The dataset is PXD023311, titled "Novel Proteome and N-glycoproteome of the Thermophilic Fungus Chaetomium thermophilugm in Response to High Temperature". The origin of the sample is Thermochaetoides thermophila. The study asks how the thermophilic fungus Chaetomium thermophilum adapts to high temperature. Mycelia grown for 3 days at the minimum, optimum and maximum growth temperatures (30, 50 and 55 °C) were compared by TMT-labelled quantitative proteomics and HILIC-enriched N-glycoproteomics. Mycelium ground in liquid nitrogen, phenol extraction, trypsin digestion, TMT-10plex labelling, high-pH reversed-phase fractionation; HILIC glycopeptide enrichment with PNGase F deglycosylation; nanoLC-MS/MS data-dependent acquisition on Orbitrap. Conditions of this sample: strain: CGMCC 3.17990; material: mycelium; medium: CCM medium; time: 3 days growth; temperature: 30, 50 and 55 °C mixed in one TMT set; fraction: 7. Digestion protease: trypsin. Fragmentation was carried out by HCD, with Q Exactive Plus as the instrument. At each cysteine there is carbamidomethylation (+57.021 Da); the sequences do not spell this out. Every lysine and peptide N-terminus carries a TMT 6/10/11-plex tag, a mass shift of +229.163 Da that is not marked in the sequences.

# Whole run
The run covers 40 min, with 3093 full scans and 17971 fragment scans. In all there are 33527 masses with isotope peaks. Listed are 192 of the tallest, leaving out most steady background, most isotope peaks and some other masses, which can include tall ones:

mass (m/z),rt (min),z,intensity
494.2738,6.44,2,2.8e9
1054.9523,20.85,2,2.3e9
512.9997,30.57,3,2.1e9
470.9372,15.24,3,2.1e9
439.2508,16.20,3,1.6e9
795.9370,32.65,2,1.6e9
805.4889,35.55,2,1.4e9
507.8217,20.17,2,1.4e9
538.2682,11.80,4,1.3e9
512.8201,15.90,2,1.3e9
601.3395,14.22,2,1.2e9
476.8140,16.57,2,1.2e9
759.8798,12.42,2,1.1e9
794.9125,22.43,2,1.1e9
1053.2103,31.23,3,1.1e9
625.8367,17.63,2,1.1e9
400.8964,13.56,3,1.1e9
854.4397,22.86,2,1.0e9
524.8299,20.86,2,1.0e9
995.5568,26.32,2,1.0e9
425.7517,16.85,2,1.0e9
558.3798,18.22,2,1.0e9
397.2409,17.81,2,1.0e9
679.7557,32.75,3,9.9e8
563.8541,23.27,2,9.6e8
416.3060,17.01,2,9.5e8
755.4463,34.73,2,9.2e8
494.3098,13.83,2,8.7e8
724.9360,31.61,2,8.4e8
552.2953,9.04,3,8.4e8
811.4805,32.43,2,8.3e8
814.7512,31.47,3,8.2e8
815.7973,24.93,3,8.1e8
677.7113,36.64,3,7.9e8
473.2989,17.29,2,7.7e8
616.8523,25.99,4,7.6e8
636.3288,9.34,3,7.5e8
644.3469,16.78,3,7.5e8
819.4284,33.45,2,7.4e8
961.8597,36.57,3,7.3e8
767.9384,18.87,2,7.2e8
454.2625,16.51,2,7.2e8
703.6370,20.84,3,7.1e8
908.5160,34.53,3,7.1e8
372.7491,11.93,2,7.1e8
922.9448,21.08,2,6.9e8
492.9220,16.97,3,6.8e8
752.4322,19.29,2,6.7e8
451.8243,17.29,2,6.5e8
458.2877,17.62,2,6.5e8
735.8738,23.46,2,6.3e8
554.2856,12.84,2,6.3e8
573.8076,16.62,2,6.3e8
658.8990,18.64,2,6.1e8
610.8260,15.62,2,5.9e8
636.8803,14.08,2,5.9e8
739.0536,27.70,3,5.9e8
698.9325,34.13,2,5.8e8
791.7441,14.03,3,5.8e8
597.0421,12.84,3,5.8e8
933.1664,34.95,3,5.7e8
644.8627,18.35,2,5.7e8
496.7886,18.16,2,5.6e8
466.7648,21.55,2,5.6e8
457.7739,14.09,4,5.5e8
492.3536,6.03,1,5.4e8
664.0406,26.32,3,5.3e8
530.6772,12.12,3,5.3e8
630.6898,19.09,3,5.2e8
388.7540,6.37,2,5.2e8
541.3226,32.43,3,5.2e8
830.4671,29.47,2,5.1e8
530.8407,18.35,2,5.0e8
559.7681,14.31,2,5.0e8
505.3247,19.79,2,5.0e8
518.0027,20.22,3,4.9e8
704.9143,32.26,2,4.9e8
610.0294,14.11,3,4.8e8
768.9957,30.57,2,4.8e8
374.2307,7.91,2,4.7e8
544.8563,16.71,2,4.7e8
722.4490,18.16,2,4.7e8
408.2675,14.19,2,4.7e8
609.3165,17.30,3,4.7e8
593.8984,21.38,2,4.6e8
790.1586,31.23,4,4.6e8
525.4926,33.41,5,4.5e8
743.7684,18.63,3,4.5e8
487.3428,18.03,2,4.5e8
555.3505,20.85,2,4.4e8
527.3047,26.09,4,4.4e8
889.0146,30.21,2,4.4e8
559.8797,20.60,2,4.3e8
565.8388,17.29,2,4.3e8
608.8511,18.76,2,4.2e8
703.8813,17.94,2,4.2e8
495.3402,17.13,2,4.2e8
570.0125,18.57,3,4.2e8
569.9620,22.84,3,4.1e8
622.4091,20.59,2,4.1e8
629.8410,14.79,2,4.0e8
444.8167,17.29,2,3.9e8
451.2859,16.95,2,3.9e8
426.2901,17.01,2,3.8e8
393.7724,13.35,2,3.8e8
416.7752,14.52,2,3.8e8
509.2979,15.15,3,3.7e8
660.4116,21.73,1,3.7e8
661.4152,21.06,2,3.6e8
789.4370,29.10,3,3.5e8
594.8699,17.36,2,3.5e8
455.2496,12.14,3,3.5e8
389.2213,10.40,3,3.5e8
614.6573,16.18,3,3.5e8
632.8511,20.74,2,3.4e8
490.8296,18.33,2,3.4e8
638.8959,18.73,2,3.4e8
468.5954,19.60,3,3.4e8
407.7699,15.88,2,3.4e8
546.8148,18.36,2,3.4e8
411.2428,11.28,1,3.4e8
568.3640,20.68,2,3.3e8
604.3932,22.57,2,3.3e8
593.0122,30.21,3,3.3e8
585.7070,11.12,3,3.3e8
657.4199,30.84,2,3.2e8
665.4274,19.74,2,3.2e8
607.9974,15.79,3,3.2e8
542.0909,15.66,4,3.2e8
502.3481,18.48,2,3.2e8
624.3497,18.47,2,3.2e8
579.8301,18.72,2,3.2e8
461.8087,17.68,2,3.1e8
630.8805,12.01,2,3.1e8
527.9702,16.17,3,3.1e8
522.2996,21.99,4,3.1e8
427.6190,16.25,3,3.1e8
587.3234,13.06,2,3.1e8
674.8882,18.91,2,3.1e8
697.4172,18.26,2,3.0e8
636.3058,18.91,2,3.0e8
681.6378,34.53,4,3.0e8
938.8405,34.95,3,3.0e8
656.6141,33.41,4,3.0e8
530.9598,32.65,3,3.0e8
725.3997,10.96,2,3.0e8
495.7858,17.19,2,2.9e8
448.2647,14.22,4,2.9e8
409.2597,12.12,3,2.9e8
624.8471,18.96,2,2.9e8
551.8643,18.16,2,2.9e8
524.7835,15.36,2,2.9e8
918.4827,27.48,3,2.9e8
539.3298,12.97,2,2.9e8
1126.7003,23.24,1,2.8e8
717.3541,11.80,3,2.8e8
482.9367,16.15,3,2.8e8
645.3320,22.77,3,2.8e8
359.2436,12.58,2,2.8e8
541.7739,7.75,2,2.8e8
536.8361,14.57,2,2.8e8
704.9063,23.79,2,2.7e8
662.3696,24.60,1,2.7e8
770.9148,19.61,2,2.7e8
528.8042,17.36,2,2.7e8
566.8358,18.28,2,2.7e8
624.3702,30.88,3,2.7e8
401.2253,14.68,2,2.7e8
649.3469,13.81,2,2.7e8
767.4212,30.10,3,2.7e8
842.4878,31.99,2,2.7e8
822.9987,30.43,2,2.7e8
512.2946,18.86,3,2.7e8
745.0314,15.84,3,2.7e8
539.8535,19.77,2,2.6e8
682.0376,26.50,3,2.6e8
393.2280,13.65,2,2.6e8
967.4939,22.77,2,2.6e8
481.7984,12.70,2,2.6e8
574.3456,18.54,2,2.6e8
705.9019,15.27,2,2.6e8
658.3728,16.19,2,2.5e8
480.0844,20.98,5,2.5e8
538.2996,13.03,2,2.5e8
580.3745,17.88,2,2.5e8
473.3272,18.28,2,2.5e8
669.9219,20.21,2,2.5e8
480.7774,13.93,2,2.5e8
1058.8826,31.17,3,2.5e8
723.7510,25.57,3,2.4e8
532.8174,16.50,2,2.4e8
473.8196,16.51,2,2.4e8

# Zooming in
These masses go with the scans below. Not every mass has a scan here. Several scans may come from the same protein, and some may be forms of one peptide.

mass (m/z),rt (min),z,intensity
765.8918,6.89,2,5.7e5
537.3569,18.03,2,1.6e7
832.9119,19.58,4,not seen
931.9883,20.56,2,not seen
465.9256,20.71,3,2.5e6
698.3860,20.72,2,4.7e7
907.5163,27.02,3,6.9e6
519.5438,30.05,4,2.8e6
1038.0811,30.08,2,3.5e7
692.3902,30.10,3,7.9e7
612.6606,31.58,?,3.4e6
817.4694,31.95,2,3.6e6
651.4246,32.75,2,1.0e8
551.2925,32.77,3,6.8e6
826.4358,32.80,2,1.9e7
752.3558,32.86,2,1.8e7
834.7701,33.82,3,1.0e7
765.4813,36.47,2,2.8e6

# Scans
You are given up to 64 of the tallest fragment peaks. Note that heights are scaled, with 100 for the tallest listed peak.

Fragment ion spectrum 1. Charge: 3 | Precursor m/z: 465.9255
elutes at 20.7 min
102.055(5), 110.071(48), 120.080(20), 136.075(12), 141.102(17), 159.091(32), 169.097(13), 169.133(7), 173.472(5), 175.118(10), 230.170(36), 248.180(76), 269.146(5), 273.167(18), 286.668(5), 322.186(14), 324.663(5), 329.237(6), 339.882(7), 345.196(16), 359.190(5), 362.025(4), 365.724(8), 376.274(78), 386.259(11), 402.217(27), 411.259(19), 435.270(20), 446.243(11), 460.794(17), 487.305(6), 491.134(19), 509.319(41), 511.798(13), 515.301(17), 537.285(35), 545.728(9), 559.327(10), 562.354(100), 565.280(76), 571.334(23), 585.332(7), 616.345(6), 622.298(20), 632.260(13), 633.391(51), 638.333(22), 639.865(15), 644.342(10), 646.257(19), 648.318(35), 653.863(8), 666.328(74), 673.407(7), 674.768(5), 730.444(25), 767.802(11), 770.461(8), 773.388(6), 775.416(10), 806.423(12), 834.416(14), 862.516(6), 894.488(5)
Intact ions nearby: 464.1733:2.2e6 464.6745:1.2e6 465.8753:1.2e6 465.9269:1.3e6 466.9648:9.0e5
Proposed sequence: DGYTPAWK
Reliability: 99%
Labelled peaks: immonium Y 136.075, int(PA-CO) 141.102, immonium W 159.091, int(PA) 169.097, whole tag 230.170, y2-NH3 2+ 273.167, b1 345.196, y4 2+ 365.724, y1 376.274, b2 402.217, a3 537.285, y2 562.354, b3 565.280, y3 633.391, a4 638.333, b4-H2O 648.318, b4 666.328, y4 730.444, a6 806.423, b6 834.416

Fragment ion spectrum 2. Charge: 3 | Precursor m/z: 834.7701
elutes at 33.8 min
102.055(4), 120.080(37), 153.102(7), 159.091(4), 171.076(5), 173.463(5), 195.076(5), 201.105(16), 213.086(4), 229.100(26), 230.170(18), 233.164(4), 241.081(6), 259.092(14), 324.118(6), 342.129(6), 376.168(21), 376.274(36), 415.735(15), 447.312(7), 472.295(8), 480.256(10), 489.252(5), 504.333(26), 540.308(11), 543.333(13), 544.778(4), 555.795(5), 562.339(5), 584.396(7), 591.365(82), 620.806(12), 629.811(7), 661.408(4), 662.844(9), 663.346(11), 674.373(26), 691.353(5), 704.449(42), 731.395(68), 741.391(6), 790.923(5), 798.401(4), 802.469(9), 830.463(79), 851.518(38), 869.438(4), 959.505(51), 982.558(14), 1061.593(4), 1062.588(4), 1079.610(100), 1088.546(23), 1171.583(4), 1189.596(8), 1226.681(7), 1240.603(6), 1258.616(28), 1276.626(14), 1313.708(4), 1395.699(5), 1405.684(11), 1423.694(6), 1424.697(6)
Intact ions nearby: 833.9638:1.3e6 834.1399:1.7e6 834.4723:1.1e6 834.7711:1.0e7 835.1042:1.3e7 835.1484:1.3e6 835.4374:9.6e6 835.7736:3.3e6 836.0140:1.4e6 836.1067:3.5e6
Proposed sequence: IEAMGVEETSFPMFLSQK
Reliability: 99%
Labelled peaks: immonium E 102.055, immonium F 120.080, int(PM-CO) 201.105, int(PM) 229.100, whole tag 230.170, int(EE-H2O) 241.081, int(EE) 259.092, int(FPM) 376.168, y1 376.274, b2 472.295, int(PMFL) 489.252, y2 504.333, y7 2+ 540.308, b3 543.333, y3 591.365, b4 674.373, y4 704.449, b5 731.395, a6 802.469, b6 830.463, y5 851.518, b7 959.505, y6 982.558, y7-H2O 1061.593, y7-NH3 1062.588, y7 1079.610, b8 1088.546, b9-H2O 1171.583, b9 1189.596, y8 1226.681, b10-H2O 1258.616, b10 1276.626, y9 1313.708, a11 1395.699, b11-H2O 1405.684, b11 1423.694, b11 iso1 1424.697

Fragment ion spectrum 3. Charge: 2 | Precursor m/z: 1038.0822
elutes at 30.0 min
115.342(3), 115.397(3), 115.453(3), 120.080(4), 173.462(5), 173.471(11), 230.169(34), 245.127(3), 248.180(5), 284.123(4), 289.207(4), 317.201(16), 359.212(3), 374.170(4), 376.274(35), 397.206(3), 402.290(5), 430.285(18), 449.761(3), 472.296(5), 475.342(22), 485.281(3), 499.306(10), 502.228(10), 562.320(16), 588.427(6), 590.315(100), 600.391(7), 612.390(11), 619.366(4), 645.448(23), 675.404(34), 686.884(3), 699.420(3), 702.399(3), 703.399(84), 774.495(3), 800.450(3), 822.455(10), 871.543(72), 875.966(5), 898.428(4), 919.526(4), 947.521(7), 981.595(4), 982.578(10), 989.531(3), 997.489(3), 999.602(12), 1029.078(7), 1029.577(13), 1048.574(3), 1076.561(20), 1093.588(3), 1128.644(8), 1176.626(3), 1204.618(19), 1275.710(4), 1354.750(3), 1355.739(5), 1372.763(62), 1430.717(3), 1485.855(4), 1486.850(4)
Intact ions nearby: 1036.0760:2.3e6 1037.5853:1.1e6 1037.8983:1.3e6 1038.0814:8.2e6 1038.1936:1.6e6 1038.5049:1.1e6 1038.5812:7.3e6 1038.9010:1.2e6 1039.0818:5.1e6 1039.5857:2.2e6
Proposed sequence: SLCIPFEQPEGIVK
Reliability: 99%
Labelled peaks: immonium F 120.080, whole tag 230.169, int(PF) 245.127, int(PEG) 284.123, a1 289.207, b1 317.201, int(PFE) 374.170, y1 376.274, int(PEGI) 397.206, a2 402.290, b2 430.285, y2 475.342, int(PFEQ) 502.228, a3 562.320, y3 588.427, b3 590.315, y4 645.448, a4 675.404, y10 2+ 686.884, b4 703.399, y5 774.495, b5 800.450, y6 871.543, a6 919.526, b6 947.521, y7-H2O 981.595, y7-NH3 982.578, y7 999.602, prec-H2O 2+ 1029.078, prec-NH3 2+ 1029.577, b7 1076.561, y8 1128.644, a8 1176.626, b8 1204.618, y9 1275.710, y10-H2O 1354.750, y10-NH3 1355.739, y10 1372.763, b10 1430.717, y11 1485.855, y11 iso1 1486.850

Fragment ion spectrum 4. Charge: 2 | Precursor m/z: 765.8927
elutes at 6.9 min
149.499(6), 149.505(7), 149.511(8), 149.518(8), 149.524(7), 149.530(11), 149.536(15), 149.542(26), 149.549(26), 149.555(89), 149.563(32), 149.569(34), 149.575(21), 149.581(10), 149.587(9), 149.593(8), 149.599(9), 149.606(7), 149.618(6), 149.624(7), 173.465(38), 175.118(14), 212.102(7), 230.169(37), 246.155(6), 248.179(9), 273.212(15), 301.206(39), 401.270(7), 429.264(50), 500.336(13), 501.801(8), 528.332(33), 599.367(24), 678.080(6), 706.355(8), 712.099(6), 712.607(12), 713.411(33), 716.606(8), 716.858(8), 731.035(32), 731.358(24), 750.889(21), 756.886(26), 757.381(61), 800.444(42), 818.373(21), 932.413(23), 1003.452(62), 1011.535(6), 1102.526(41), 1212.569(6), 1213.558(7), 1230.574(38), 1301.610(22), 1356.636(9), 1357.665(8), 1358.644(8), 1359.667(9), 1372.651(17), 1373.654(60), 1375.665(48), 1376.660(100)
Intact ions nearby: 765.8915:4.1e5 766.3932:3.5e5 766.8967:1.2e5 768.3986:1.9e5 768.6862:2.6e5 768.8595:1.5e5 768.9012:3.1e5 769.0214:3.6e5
Proposed sequence: AQVANSPNSSGGGR
Reliability: 99%
Labelled peaks: y1 175.118, whole tag 230.169, a1 273.212, b1 301.206, a2 401.270, b2 429.264, a3 500.336, b3 528.332, b4 599.367, b5 713.411, prec-H2O 2+ 756.886, prec-NH3 2+ 757.381, b6 800.444, y9 818.373, y10 932.413, y11 1003.452, b8 1011.535, y12 1102.526, y13-H2O 1212.569, y13-NH3 1213.558, y13 1230.574

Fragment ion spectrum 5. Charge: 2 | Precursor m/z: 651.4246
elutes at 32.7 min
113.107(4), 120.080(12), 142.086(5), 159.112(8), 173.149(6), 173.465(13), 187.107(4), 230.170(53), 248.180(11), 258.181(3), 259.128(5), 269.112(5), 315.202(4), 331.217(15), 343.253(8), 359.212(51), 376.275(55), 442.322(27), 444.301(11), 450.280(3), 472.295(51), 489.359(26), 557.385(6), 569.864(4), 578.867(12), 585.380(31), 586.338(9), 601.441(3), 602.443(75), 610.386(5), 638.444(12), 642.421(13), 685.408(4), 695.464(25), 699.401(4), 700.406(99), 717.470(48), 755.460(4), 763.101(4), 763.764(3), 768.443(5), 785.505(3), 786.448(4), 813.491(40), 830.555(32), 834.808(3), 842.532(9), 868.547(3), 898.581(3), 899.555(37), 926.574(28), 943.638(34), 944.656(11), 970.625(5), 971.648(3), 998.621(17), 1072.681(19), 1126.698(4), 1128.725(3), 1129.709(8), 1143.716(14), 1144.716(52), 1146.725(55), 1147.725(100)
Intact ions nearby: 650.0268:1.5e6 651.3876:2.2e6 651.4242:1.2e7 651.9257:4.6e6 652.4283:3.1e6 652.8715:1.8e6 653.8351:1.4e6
Proposed sequence: EILDILK
Reliability: 50%
Runners-up: ELIDLLK 45%
Mass alone cannot separate the I and L versions.
Labelled peaks for the leading candidate: whole tag 230.170, a1 331.217, b1 359.212, y1 376.275, a2 444.301, b2 472.295, y2 489.359, a3 557.385, b3 585.380, y3 602.443, prec-H2O 2+ 642.421, b4 700.406, y4 717.470, b5 813.491, y5 830.555, a6 898.581, b6 926.574, y6 943.638

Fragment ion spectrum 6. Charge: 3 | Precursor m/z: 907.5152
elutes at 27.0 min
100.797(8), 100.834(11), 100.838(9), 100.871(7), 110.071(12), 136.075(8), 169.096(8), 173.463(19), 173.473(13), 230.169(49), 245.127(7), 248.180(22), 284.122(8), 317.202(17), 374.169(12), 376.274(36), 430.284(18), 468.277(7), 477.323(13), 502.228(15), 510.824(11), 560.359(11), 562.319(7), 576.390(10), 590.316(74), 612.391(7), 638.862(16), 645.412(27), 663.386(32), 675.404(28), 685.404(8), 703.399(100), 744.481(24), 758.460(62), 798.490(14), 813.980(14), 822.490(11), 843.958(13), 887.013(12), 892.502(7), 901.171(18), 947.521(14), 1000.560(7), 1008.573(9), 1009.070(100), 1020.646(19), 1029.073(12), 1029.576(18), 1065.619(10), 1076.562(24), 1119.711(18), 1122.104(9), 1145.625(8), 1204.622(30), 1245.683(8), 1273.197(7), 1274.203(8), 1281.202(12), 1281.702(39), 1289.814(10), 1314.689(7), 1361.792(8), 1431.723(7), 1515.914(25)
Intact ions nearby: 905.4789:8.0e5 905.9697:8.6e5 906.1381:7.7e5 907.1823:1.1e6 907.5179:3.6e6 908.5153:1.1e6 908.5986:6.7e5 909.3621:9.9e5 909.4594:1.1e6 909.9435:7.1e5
Proposed sequence: SLCIPFEQPEGIVKGETK as its M+1 isotope
Reliability: 99%
Labelled peaks: whole tag 230.169, int(PF) 245.127, int(PEG) 284.122, b1 317.202, int(PFE) 374.169, y1 376.274, b2 430.284, y2 477.323, int(PFEQ) 502.228, y5 2+ 510.824, y6 2+ 560.359, a3 562.319, b3 590.316, y8 2+ 645.412, y4 663.386, a4 675.404, b4 703.399, y10 2+ 758.460, y11-NH3 2+ 813.980, y11 2+ 822.490, y12 2+ 887.013, prec-H2O 3+ 901.171, b6 947.521, y14-NH3 2+ 1000.560, y14 2+ 1009.070, y5 1020.646, b14 2+ 1029.073, b14 2+ iso1 1029.576, y15 2+ 1065.619, b7 1076.562, y6 1119.711, b16 2+ 1122.104, y16 2+ 1145.625, b8 1204.622, y8 1289.814, y10 1515.914

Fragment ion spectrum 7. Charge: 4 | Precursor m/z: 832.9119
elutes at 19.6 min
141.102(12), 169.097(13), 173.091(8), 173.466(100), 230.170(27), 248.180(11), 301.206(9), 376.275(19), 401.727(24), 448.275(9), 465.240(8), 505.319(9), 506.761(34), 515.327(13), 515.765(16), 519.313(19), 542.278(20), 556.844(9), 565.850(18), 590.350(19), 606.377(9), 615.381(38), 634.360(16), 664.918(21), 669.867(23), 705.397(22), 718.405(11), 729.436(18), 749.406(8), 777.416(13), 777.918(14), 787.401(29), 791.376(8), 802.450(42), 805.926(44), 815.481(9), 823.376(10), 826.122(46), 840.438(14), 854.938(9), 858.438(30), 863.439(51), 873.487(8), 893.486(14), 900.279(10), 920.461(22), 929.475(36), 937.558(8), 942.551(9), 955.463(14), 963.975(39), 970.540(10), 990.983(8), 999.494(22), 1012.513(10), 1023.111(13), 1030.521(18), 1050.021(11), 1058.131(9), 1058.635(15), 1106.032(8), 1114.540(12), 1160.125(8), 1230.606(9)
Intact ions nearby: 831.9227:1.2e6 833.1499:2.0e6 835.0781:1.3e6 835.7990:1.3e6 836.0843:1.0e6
Proposed sequence: IEAEDAATAETASNN(deam)GGSAPFYTRPSNK
Reliability: 98%
Labelled peaks: whole tag 230.170, y1 376.275, y9 2+ 669.867, y12 2+ 777.416, y12 2+ iso1 777.918, b5 787.401, y13 2+ 805.926, b6 858.438, y14 2+ 863.439, y15 2+ 920.461, b7 929.475, y16-NH3 2+ 955.463, y16 2+ 963.975, y17-NH3 2+ 990.983, y17 2+ 999.494, b8-H2O 1012.513, b8 1030.521, y18 2+ 1050.021, y19-NH3 2+ 1106.032, y19 2+ 1114.540, b10 1230.606

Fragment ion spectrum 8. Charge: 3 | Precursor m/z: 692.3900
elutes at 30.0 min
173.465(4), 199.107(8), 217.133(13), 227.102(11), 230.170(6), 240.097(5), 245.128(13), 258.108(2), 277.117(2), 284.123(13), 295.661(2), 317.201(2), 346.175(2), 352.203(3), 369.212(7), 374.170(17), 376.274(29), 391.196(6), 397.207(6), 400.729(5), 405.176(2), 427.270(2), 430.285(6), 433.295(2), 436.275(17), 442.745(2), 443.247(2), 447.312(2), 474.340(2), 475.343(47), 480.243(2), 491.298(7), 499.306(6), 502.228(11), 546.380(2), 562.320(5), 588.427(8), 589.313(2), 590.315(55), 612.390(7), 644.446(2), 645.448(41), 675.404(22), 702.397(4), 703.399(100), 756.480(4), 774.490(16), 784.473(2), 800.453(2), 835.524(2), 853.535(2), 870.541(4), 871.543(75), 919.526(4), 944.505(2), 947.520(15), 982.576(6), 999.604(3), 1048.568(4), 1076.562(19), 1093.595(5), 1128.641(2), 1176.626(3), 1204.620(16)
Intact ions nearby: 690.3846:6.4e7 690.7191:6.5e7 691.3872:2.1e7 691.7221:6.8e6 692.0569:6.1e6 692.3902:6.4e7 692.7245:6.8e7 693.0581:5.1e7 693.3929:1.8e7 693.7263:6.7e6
Same neutral mass as scan 3, in a different charge state and at about the same time. The peaks in common include that scan's y1, y2, y3, y4, y5, y6, y7 and y8.
Proposed sequence: SLCIPFEQPEGIVK
Reliability: 99%
Labelled peaks: int(PE-CO) 199.107, int(PF-CO) 217.133, int(PE) 227.102, whole tag 230.170, int(EQ-H2O) 240.097, int(PF) 245.128, int(EQ) 258.108, int(FE) 277.117, int(PEG) 284.123, b1 317.201, int(PFE) 374.170, y1 376.274, int(PEGI) 397.207, int(FEQ) 405.176, y6-H2O 2+ 427.270, b2 430.285, y6 2+ 436.275, y2 475.343, y7-H2O 2+ 491.298, int(PFEQ) 502.228, a3 562.320, y3 588.427, b3 590.315, y4 645.448, a4 675.404, b4 703.399, y5-H2O 756.480, y5 774.490, b5 800.453, y6-H2O 853.535, y6 871.543, a6 919.526, b6 947.520, y7-NH3 982.576, y7 999.604, a7 1048.568, b7 1076.562, y8 1128.641, a8 1176.626, b8 1204.620

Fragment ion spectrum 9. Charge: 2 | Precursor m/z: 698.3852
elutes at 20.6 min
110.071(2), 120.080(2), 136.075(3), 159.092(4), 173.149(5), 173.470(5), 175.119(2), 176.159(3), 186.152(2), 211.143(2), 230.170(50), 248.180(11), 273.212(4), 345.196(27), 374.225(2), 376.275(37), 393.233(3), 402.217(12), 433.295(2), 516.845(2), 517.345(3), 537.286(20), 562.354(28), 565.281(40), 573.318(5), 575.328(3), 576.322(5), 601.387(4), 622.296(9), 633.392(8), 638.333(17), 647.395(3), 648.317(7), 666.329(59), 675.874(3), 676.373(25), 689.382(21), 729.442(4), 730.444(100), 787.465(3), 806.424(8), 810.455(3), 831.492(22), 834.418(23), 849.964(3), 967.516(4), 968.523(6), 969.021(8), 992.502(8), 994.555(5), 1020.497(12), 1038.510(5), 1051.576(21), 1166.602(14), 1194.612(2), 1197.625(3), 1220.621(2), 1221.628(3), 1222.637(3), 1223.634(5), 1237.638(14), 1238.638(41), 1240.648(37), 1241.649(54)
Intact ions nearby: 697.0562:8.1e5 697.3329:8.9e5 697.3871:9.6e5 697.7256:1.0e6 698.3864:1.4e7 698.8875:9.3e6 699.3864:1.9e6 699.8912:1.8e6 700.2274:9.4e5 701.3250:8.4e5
The same neutral mass as scan 1, at another charge and at about the same time. Shared peaks include scan 1's b2, b3, b4, b6, y1, y2, y3 and y4.
Proposed sequence: DGYTPAWK
Reliability: 99%
Labelled peaks: immonium Y 136.075, immonium W 159.092, whole tag 230.170, b1 345.196, a2 374.225, y1 376.275, b2 402.217, a3 537.286, y2 562.354, b3 565.281, y3 633.392, a4 638.333, b4-H2O 648.317, b4 666.329, prec-H2O 2+ 689.382, y4 730.444, a6 806.424, y5 831.492, b6 834.418, a7 992.502, y6 994.555, b7 1020.497, y7 1051.576

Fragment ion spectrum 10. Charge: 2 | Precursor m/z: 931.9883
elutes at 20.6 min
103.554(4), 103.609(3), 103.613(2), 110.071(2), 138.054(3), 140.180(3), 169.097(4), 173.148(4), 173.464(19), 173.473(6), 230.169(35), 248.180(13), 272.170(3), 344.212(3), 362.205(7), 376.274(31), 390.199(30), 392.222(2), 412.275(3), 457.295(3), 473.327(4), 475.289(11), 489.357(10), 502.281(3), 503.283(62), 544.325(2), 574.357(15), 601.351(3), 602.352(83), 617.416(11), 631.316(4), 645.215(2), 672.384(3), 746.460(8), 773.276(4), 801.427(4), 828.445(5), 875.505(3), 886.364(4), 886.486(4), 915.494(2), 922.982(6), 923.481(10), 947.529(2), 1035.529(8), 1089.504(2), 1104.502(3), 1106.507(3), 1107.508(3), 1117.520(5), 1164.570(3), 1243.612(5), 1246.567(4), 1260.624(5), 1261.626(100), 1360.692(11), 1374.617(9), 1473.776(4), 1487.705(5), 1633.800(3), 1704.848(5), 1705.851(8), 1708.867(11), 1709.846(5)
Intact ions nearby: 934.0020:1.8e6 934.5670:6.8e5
Proposed sequence: CLVPECEEQIK
Reliability: 99%
Labelled peaks: whole tag 230.169, a1 362.205, y1 376.274, b1 390.199, a2 475.289, y2 489.357, b2 503.283, a3 574.357, b3 602.352, y3 617.416, y8 2+ 631.316, int(PECEE) 645.215, y4 746.460, int(PECEEQ) 773.276, b5 828.445, y5 875.505, prec-H2O 2+ 922.982, prec-NH3 2+ 923.481, y6 1035.529, b7 1117.520, y7 1164.570, y8-H2O 1243.612, b8 1246.567, y8 1261.626, y9 1360.692, b9 1374.617, y10 1473.776, b10 1487.705

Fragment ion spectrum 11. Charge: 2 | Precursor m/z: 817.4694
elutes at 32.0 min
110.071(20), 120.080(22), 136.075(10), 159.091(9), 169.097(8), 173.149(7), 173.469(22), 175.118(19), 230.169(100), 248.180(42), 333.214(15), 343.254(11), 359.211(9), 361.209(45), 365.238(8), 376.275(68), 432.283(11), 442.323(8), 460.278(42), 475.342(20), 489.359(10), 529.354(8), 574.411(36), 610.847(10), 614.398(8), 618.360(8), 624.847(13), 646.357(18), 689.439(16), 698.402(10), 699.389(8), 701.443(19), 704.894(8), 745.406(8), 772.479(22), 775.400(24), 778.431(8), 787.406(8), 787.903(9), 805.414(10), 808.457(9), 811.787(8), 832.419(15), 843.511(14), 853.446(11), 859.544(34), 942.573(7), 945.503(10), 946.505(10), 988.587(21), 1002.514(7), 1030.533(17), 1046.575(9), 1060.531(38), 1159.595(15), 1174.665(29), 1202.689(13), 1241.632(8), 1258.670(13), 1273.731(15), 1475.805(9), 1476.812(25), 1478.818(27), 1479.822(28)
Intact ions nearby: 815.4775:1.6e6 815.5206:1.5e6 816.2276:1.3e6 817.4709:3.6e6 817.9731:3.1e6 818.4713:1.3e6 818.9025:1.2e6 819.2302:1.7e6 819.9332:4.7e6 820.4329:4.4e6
Proposed sequence: MVWEGLDVVK
Reliability: 99%
Labelled peaks: immonium W 159.091, whole tag 230.169, a1 333.214, b1 361.209, y1 376.275, a2 432.283, b2 460.278, y2 475.342, y3 574.411, a3 618.360, b3 646.357, y4 689.439, b4 775.400, b5 832.419, y6 859.544, b6 945.503, b6 iso1 946.505, y7 988.587, b7 1060.531, b8 1159.595, y8 1174.665, b9 1258.670, y9 1273.731

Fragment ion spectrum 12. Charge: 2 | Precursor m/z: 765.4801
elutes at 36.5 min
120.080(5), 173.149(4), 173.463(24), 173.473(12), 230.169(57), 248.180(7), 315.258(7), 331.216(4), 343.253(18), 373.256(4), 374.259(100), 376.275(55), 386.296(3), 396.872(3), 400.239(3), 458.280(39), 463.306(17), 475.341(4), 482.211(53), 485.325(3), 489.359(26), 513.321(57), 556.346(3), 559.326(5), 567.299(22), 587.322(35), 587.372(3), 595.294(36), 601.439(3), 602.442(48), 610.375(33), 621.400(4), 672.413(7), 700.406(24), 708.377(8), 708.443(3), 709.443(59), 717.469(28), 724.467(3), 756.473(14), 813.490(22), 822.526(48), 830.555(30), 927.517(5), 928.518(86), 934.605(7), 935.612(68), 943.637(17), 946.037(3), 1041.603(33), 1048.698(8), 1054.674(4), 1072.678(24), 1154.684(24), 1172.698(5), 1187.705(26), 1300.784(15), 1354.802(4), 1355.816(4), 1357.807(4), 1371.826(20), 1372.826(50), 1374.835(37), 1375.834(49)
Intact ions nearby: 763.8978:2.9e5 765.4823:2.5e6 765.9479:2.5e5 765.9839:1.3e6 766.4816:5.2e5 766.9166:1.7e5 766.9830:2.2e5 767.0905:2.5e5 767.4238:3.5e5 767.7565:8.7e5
Proposed sequence: LDEILDILK
Reliability: 99%
Labelled peaks: whole tag 230.169, a1 315.258, b1 343.253, y1 376.275, b2 458.280, y2 489.359, a3 559.326, b3 587.322, y3 602.442, a4 672.413, b4 700.406, y4 717.469, prec-H2O 2+ 756.473, b5 813.490, y5 830.555, b6 928.518, y6 943.637, b7 1041.603, y7-H2O 1054.674, y7 1072.678, b8 1154.684, y8 1187.705

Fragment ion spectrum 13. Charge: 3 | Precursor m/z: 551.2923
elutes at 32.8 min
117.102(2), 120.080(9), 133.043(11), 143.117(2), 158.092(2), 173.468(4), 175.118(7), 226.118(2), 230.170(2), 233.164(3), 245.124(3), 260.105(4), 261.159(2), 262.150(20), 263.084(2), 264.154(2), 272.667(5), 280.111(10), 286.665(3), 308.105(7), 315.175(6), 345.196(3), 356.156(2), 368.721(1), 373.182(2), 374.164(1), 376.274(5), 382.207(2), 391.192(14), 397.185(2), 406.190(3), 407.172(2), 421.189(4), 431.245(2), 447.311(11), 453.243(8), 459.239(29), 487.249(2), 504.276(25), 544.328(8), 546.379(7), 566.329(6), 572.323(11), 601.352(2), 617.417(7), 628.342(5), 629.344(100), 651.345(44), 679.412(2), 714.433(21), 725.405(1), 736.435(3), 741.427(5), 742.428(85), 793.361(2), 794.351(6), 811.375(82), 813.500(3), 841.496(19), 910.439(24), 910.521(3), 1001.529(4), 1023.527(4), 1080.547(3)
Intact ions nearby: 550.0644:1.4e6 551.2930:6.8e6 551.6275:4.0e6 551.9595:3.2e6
Proposed sequence: DNIGLVCFLESR
Reliability: 99%
Labelled peaks: immonium F 120.080, immonium C(cam) 133.043, y1-NH3 158.092, y1 175.118, whole tag 230.170, int(FL-CO) 233.164, y2-NH3 245.124, int(VC) 260.105, int(FL) 261.159, y2 262.150, int(CF-CO) 280.111, int(CF) 308.105, b1 345.196, y3-H2O 373.182, y3-NH3 374.164, y3 391.192, y6-H2O 2+ 397.185, y6 2+ 406.190, int(VCF) 407.172, int(CFL) 421.189, a2 431.245, b2 459.239, y4-NH3 487.249, y4 504.276, a3 544.328, b3 572.323, a4 601.352, b4 629.344, y5 651.345, a5 714.433, b5-NH3 725.405, b5 742.428, y6-H2O 793.361, y6-NH3 794.351, y6 811.375, a6 813.500, b6 841.496, y7 910.439, b7 1001.529, y8 1023.527, y9 1080.547

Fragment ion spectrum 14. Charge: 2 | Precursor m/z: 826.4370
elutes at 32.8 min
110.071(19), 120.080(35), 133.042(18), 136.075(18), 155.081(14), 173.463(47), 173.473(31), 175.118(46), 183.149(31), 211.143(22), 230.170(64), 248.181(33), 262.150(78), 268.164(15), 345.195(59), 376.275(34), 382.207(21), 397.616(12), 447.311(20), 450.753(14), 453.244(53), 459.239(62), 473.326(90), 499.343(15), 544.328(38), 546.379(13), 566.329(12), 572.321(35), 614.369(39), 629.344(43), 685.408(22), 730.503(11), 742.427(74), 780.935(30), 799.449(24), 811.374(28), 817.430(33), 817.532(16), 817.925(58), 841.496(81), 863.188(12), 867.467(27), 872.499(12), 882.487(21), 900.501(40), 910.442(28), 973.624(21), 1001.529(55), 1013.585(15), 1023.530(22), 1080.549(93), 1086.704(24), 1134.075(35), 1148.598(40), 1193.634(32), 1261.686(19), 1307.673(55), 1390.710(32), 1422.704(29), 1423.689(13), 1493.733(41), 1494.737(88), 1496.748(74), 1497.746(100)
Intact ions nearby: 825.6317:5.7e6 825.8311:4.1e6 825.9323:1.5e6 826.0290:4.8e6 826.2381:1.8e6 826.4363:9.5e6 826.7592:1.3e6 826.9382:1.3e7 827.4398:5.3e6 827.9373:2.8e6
Same neutral mass as scan 13, at another charge and at about the same time. The peaks in common include that scan's b6, b7, y1, y2, y6, y7, y8 and y9.
Proposed sequence: DNIGLVCFLESR
Reliability: 99%
Labelled peaks: immonium F 120.080, immonium C(cam) 133.042, y1 175.118, whole tag 230.170, y2 262.150, b1 345.195, b2 459.239, a3 544.328, b3 572.321, b4 629.344, b5 742.427, y6 811.374, prec-H2O 2+ 817.430, prec-NH3 2+ 817.925, b6 841.496, y7 910.442, b7 1001.529, y8 1023.530, y9 1080.549, b8 1148.598, y10 1193.634, b9 1261.686, y11 1307.673, b10 1390.710

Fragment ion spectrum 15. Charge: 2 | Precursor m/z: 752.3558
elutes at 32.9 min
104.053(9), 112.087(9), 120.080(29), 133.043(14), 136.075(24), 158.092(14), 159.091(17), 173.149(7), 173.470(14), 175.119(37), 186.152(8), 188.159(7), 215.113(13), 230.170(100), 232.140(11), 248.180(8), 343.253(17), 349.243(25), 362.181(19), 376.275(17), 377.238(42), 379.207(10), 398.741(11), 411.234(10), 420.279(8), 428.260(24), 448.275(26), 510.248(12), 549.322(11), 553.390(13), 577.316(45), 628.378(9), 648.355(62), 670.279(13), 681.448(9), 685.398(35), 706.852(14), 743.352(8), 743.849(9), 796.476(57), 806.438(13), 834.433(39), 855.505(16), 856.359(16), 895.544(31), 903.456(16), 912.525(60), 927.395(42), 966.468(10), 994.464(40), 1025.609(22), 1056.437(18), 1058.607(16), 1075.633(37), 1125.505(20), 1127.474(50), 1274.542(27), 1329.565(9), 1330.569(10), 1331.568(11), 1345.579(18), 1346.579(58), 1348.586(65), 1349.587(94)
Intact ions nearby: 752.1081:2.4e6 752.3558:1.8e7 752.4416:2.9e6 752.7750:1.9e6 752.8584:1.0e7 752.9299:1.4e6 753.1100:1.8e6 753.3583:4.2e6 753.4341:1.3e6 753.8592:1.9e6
Proposed sequence: FAEAWCMFGR
Reliability: 99%
Labelled peaks: immonium M 104.053, immonium R-NH3 112.087, immonium F 120.080, immonium C(cam) 133.043, y1-NH3 158.092, immonium W 159.091, y1 175.119, y2-NH3 215.113, whole tag 230.170, y2 232.140, a1 349.243, y3-NH3 362.181, b1 377.238, y3 379.207, a2 420.279, b2 448.275, y4 510.248, a3 549.322, b3 577.316, b4 648.355, y5 670.279, prec-H2O 2+ 743.352, prec-NH3 2+ 743.849, a5 806.438, b5 834.433, y6 856.359, y7 927.395, a6 966.468, b6 994.464, y8 1056.437, b7 1125.505, y9 1127.474

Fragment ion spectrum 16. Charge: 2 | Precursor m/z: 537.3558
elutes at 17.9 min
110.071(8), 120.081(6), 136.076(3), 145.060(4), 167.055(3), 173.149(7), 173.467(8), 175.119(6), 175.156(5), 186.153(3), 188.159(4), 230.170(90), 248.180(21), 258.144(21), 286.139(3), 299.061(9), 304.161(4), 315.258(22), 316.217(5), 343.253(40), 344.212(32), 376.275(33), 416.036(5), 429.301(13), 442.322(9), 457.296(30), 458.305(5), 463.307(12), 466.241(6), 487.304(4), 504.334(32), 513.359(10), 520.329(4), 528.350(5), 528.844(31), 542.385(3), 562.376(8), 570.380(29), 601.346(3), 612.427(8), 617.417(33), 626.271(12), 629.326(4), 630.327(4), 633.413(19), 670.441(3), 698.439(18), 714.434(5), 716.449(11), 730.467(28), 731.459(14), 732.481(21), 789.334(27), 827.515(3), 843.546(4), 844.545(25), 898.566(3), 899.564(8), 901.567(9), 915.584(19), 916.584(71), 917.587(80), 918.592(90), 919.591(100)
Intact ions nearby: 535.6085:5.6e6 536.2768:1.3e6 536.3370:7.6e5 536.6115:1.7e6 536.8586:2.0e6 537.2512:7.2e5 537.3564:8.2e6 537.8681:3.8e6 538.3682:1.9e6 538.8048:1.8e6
Proposed sequence: IGGLGAK
Reliability: 90%
Labelled peaks: whole tag 230.170, a1 315.258, b1 343.253, y1 376.275, a3 429.301, b3 457.296, y3-NH3 487.304, y3 504.334, prec-H2O 2+ 528.350, prec-NH3 2+ 528.844, a4 542.385, b4 570.380, y4 617.417, a6 670.441, b6 698.439, y6-NH3 714.434, y6 731.459

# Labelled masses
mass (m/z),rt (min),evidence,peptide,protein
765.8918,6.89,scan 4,AQVANSPNSSGGGR,Swiss Army Knife RNA repair protein HAD domain-containing protein (G0SB46)
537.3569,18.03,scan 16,IGGLGAK,Swiss Army Knife RNA repair protein HAD domain-containing protein (G0SB46)
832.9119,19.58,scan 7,IEAEDAATAETASNN(deam)GGSAPFYTRPSNK,Swiss Army Knife RNA repair protein HAD domain-containing protein (G0SB46)
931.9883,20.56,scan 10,CLVPECEEQIK,proline--tRNA ligase (G0S7A3)
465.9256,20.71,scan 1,DGYTPAWK,proline--tRNA ligase (G0S7A3)
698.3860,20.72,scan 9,DGYTPAWK,proline--tRNA ligase (G0S7A3)
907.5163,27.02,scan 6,SLCIPFEQPEGIVKGETK as its M+1 isotope,proline--tRNA ligase (G0S7A3)
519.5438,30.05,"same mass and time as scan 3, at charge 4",SLCIPFEQPEGIVK,proline--tRNA ligase (G0S7A3)
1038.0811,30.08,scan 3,SLCIPFEQPEGIVK,proline--tRNA ligase (G0S7A3)
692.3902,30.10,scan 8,SLCIPFEQPEGIVK,proline--tRNA ligase (G0S7A3)
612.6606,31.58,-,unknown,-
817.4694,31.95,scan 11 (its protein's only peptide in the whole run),MVWEGLDVVK,Nucleoside diphosphate kinase (G0SG41) (rests on one peptide)
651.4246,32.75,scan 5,EILDILK (I or L uncertain),proline--tRNA ligase (G0S7A3)
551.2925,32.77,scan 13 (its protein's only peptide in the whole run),DNIGLVCFLESR,CCR4-Not complex 3'-5'-exoribonuclease subunit Ccr4 (G0SH31) (rests on one peptide)
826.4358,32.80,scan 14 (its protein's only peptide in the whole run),DNIGLVCFLESR,CCR4-Not complex 3'-5'-exoribonuclease subunit Ccr4 (G0SH31) (rests on one peptide)
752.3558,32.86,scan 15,FAEAWCMFGR,proline--tRNA ligase (G0S7A3)
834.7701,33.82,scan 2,IEAMGVEETSFPMFLSQK,proline--tRNA ligase (G0S7A3)
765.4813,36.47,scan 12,LDEILDILK,proline--tRNA ligase (G0S7A3)

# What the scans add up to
- Scans 1, 2, 3, 5, 6, 8, 9, 10, 12 and 15: 8 peptides of proline--tRNA ligase (CTHT_0036140, G0S7A3, Chaetomium thermophilum). These scans cover residues 93-110, 352-360, 372-379, 473-483, 509-526 and 535-544 of its 546 residues.
- Scans 4, 7 and 16: 3 peptides of Swiss Army Knife RNA repair protein HAD domain-containing protein (CTHT_0048850, G0SB46, Chaetomium thermophilum). These scans cover residues 382-388, 468-495 and 548-561 of its 676 residues.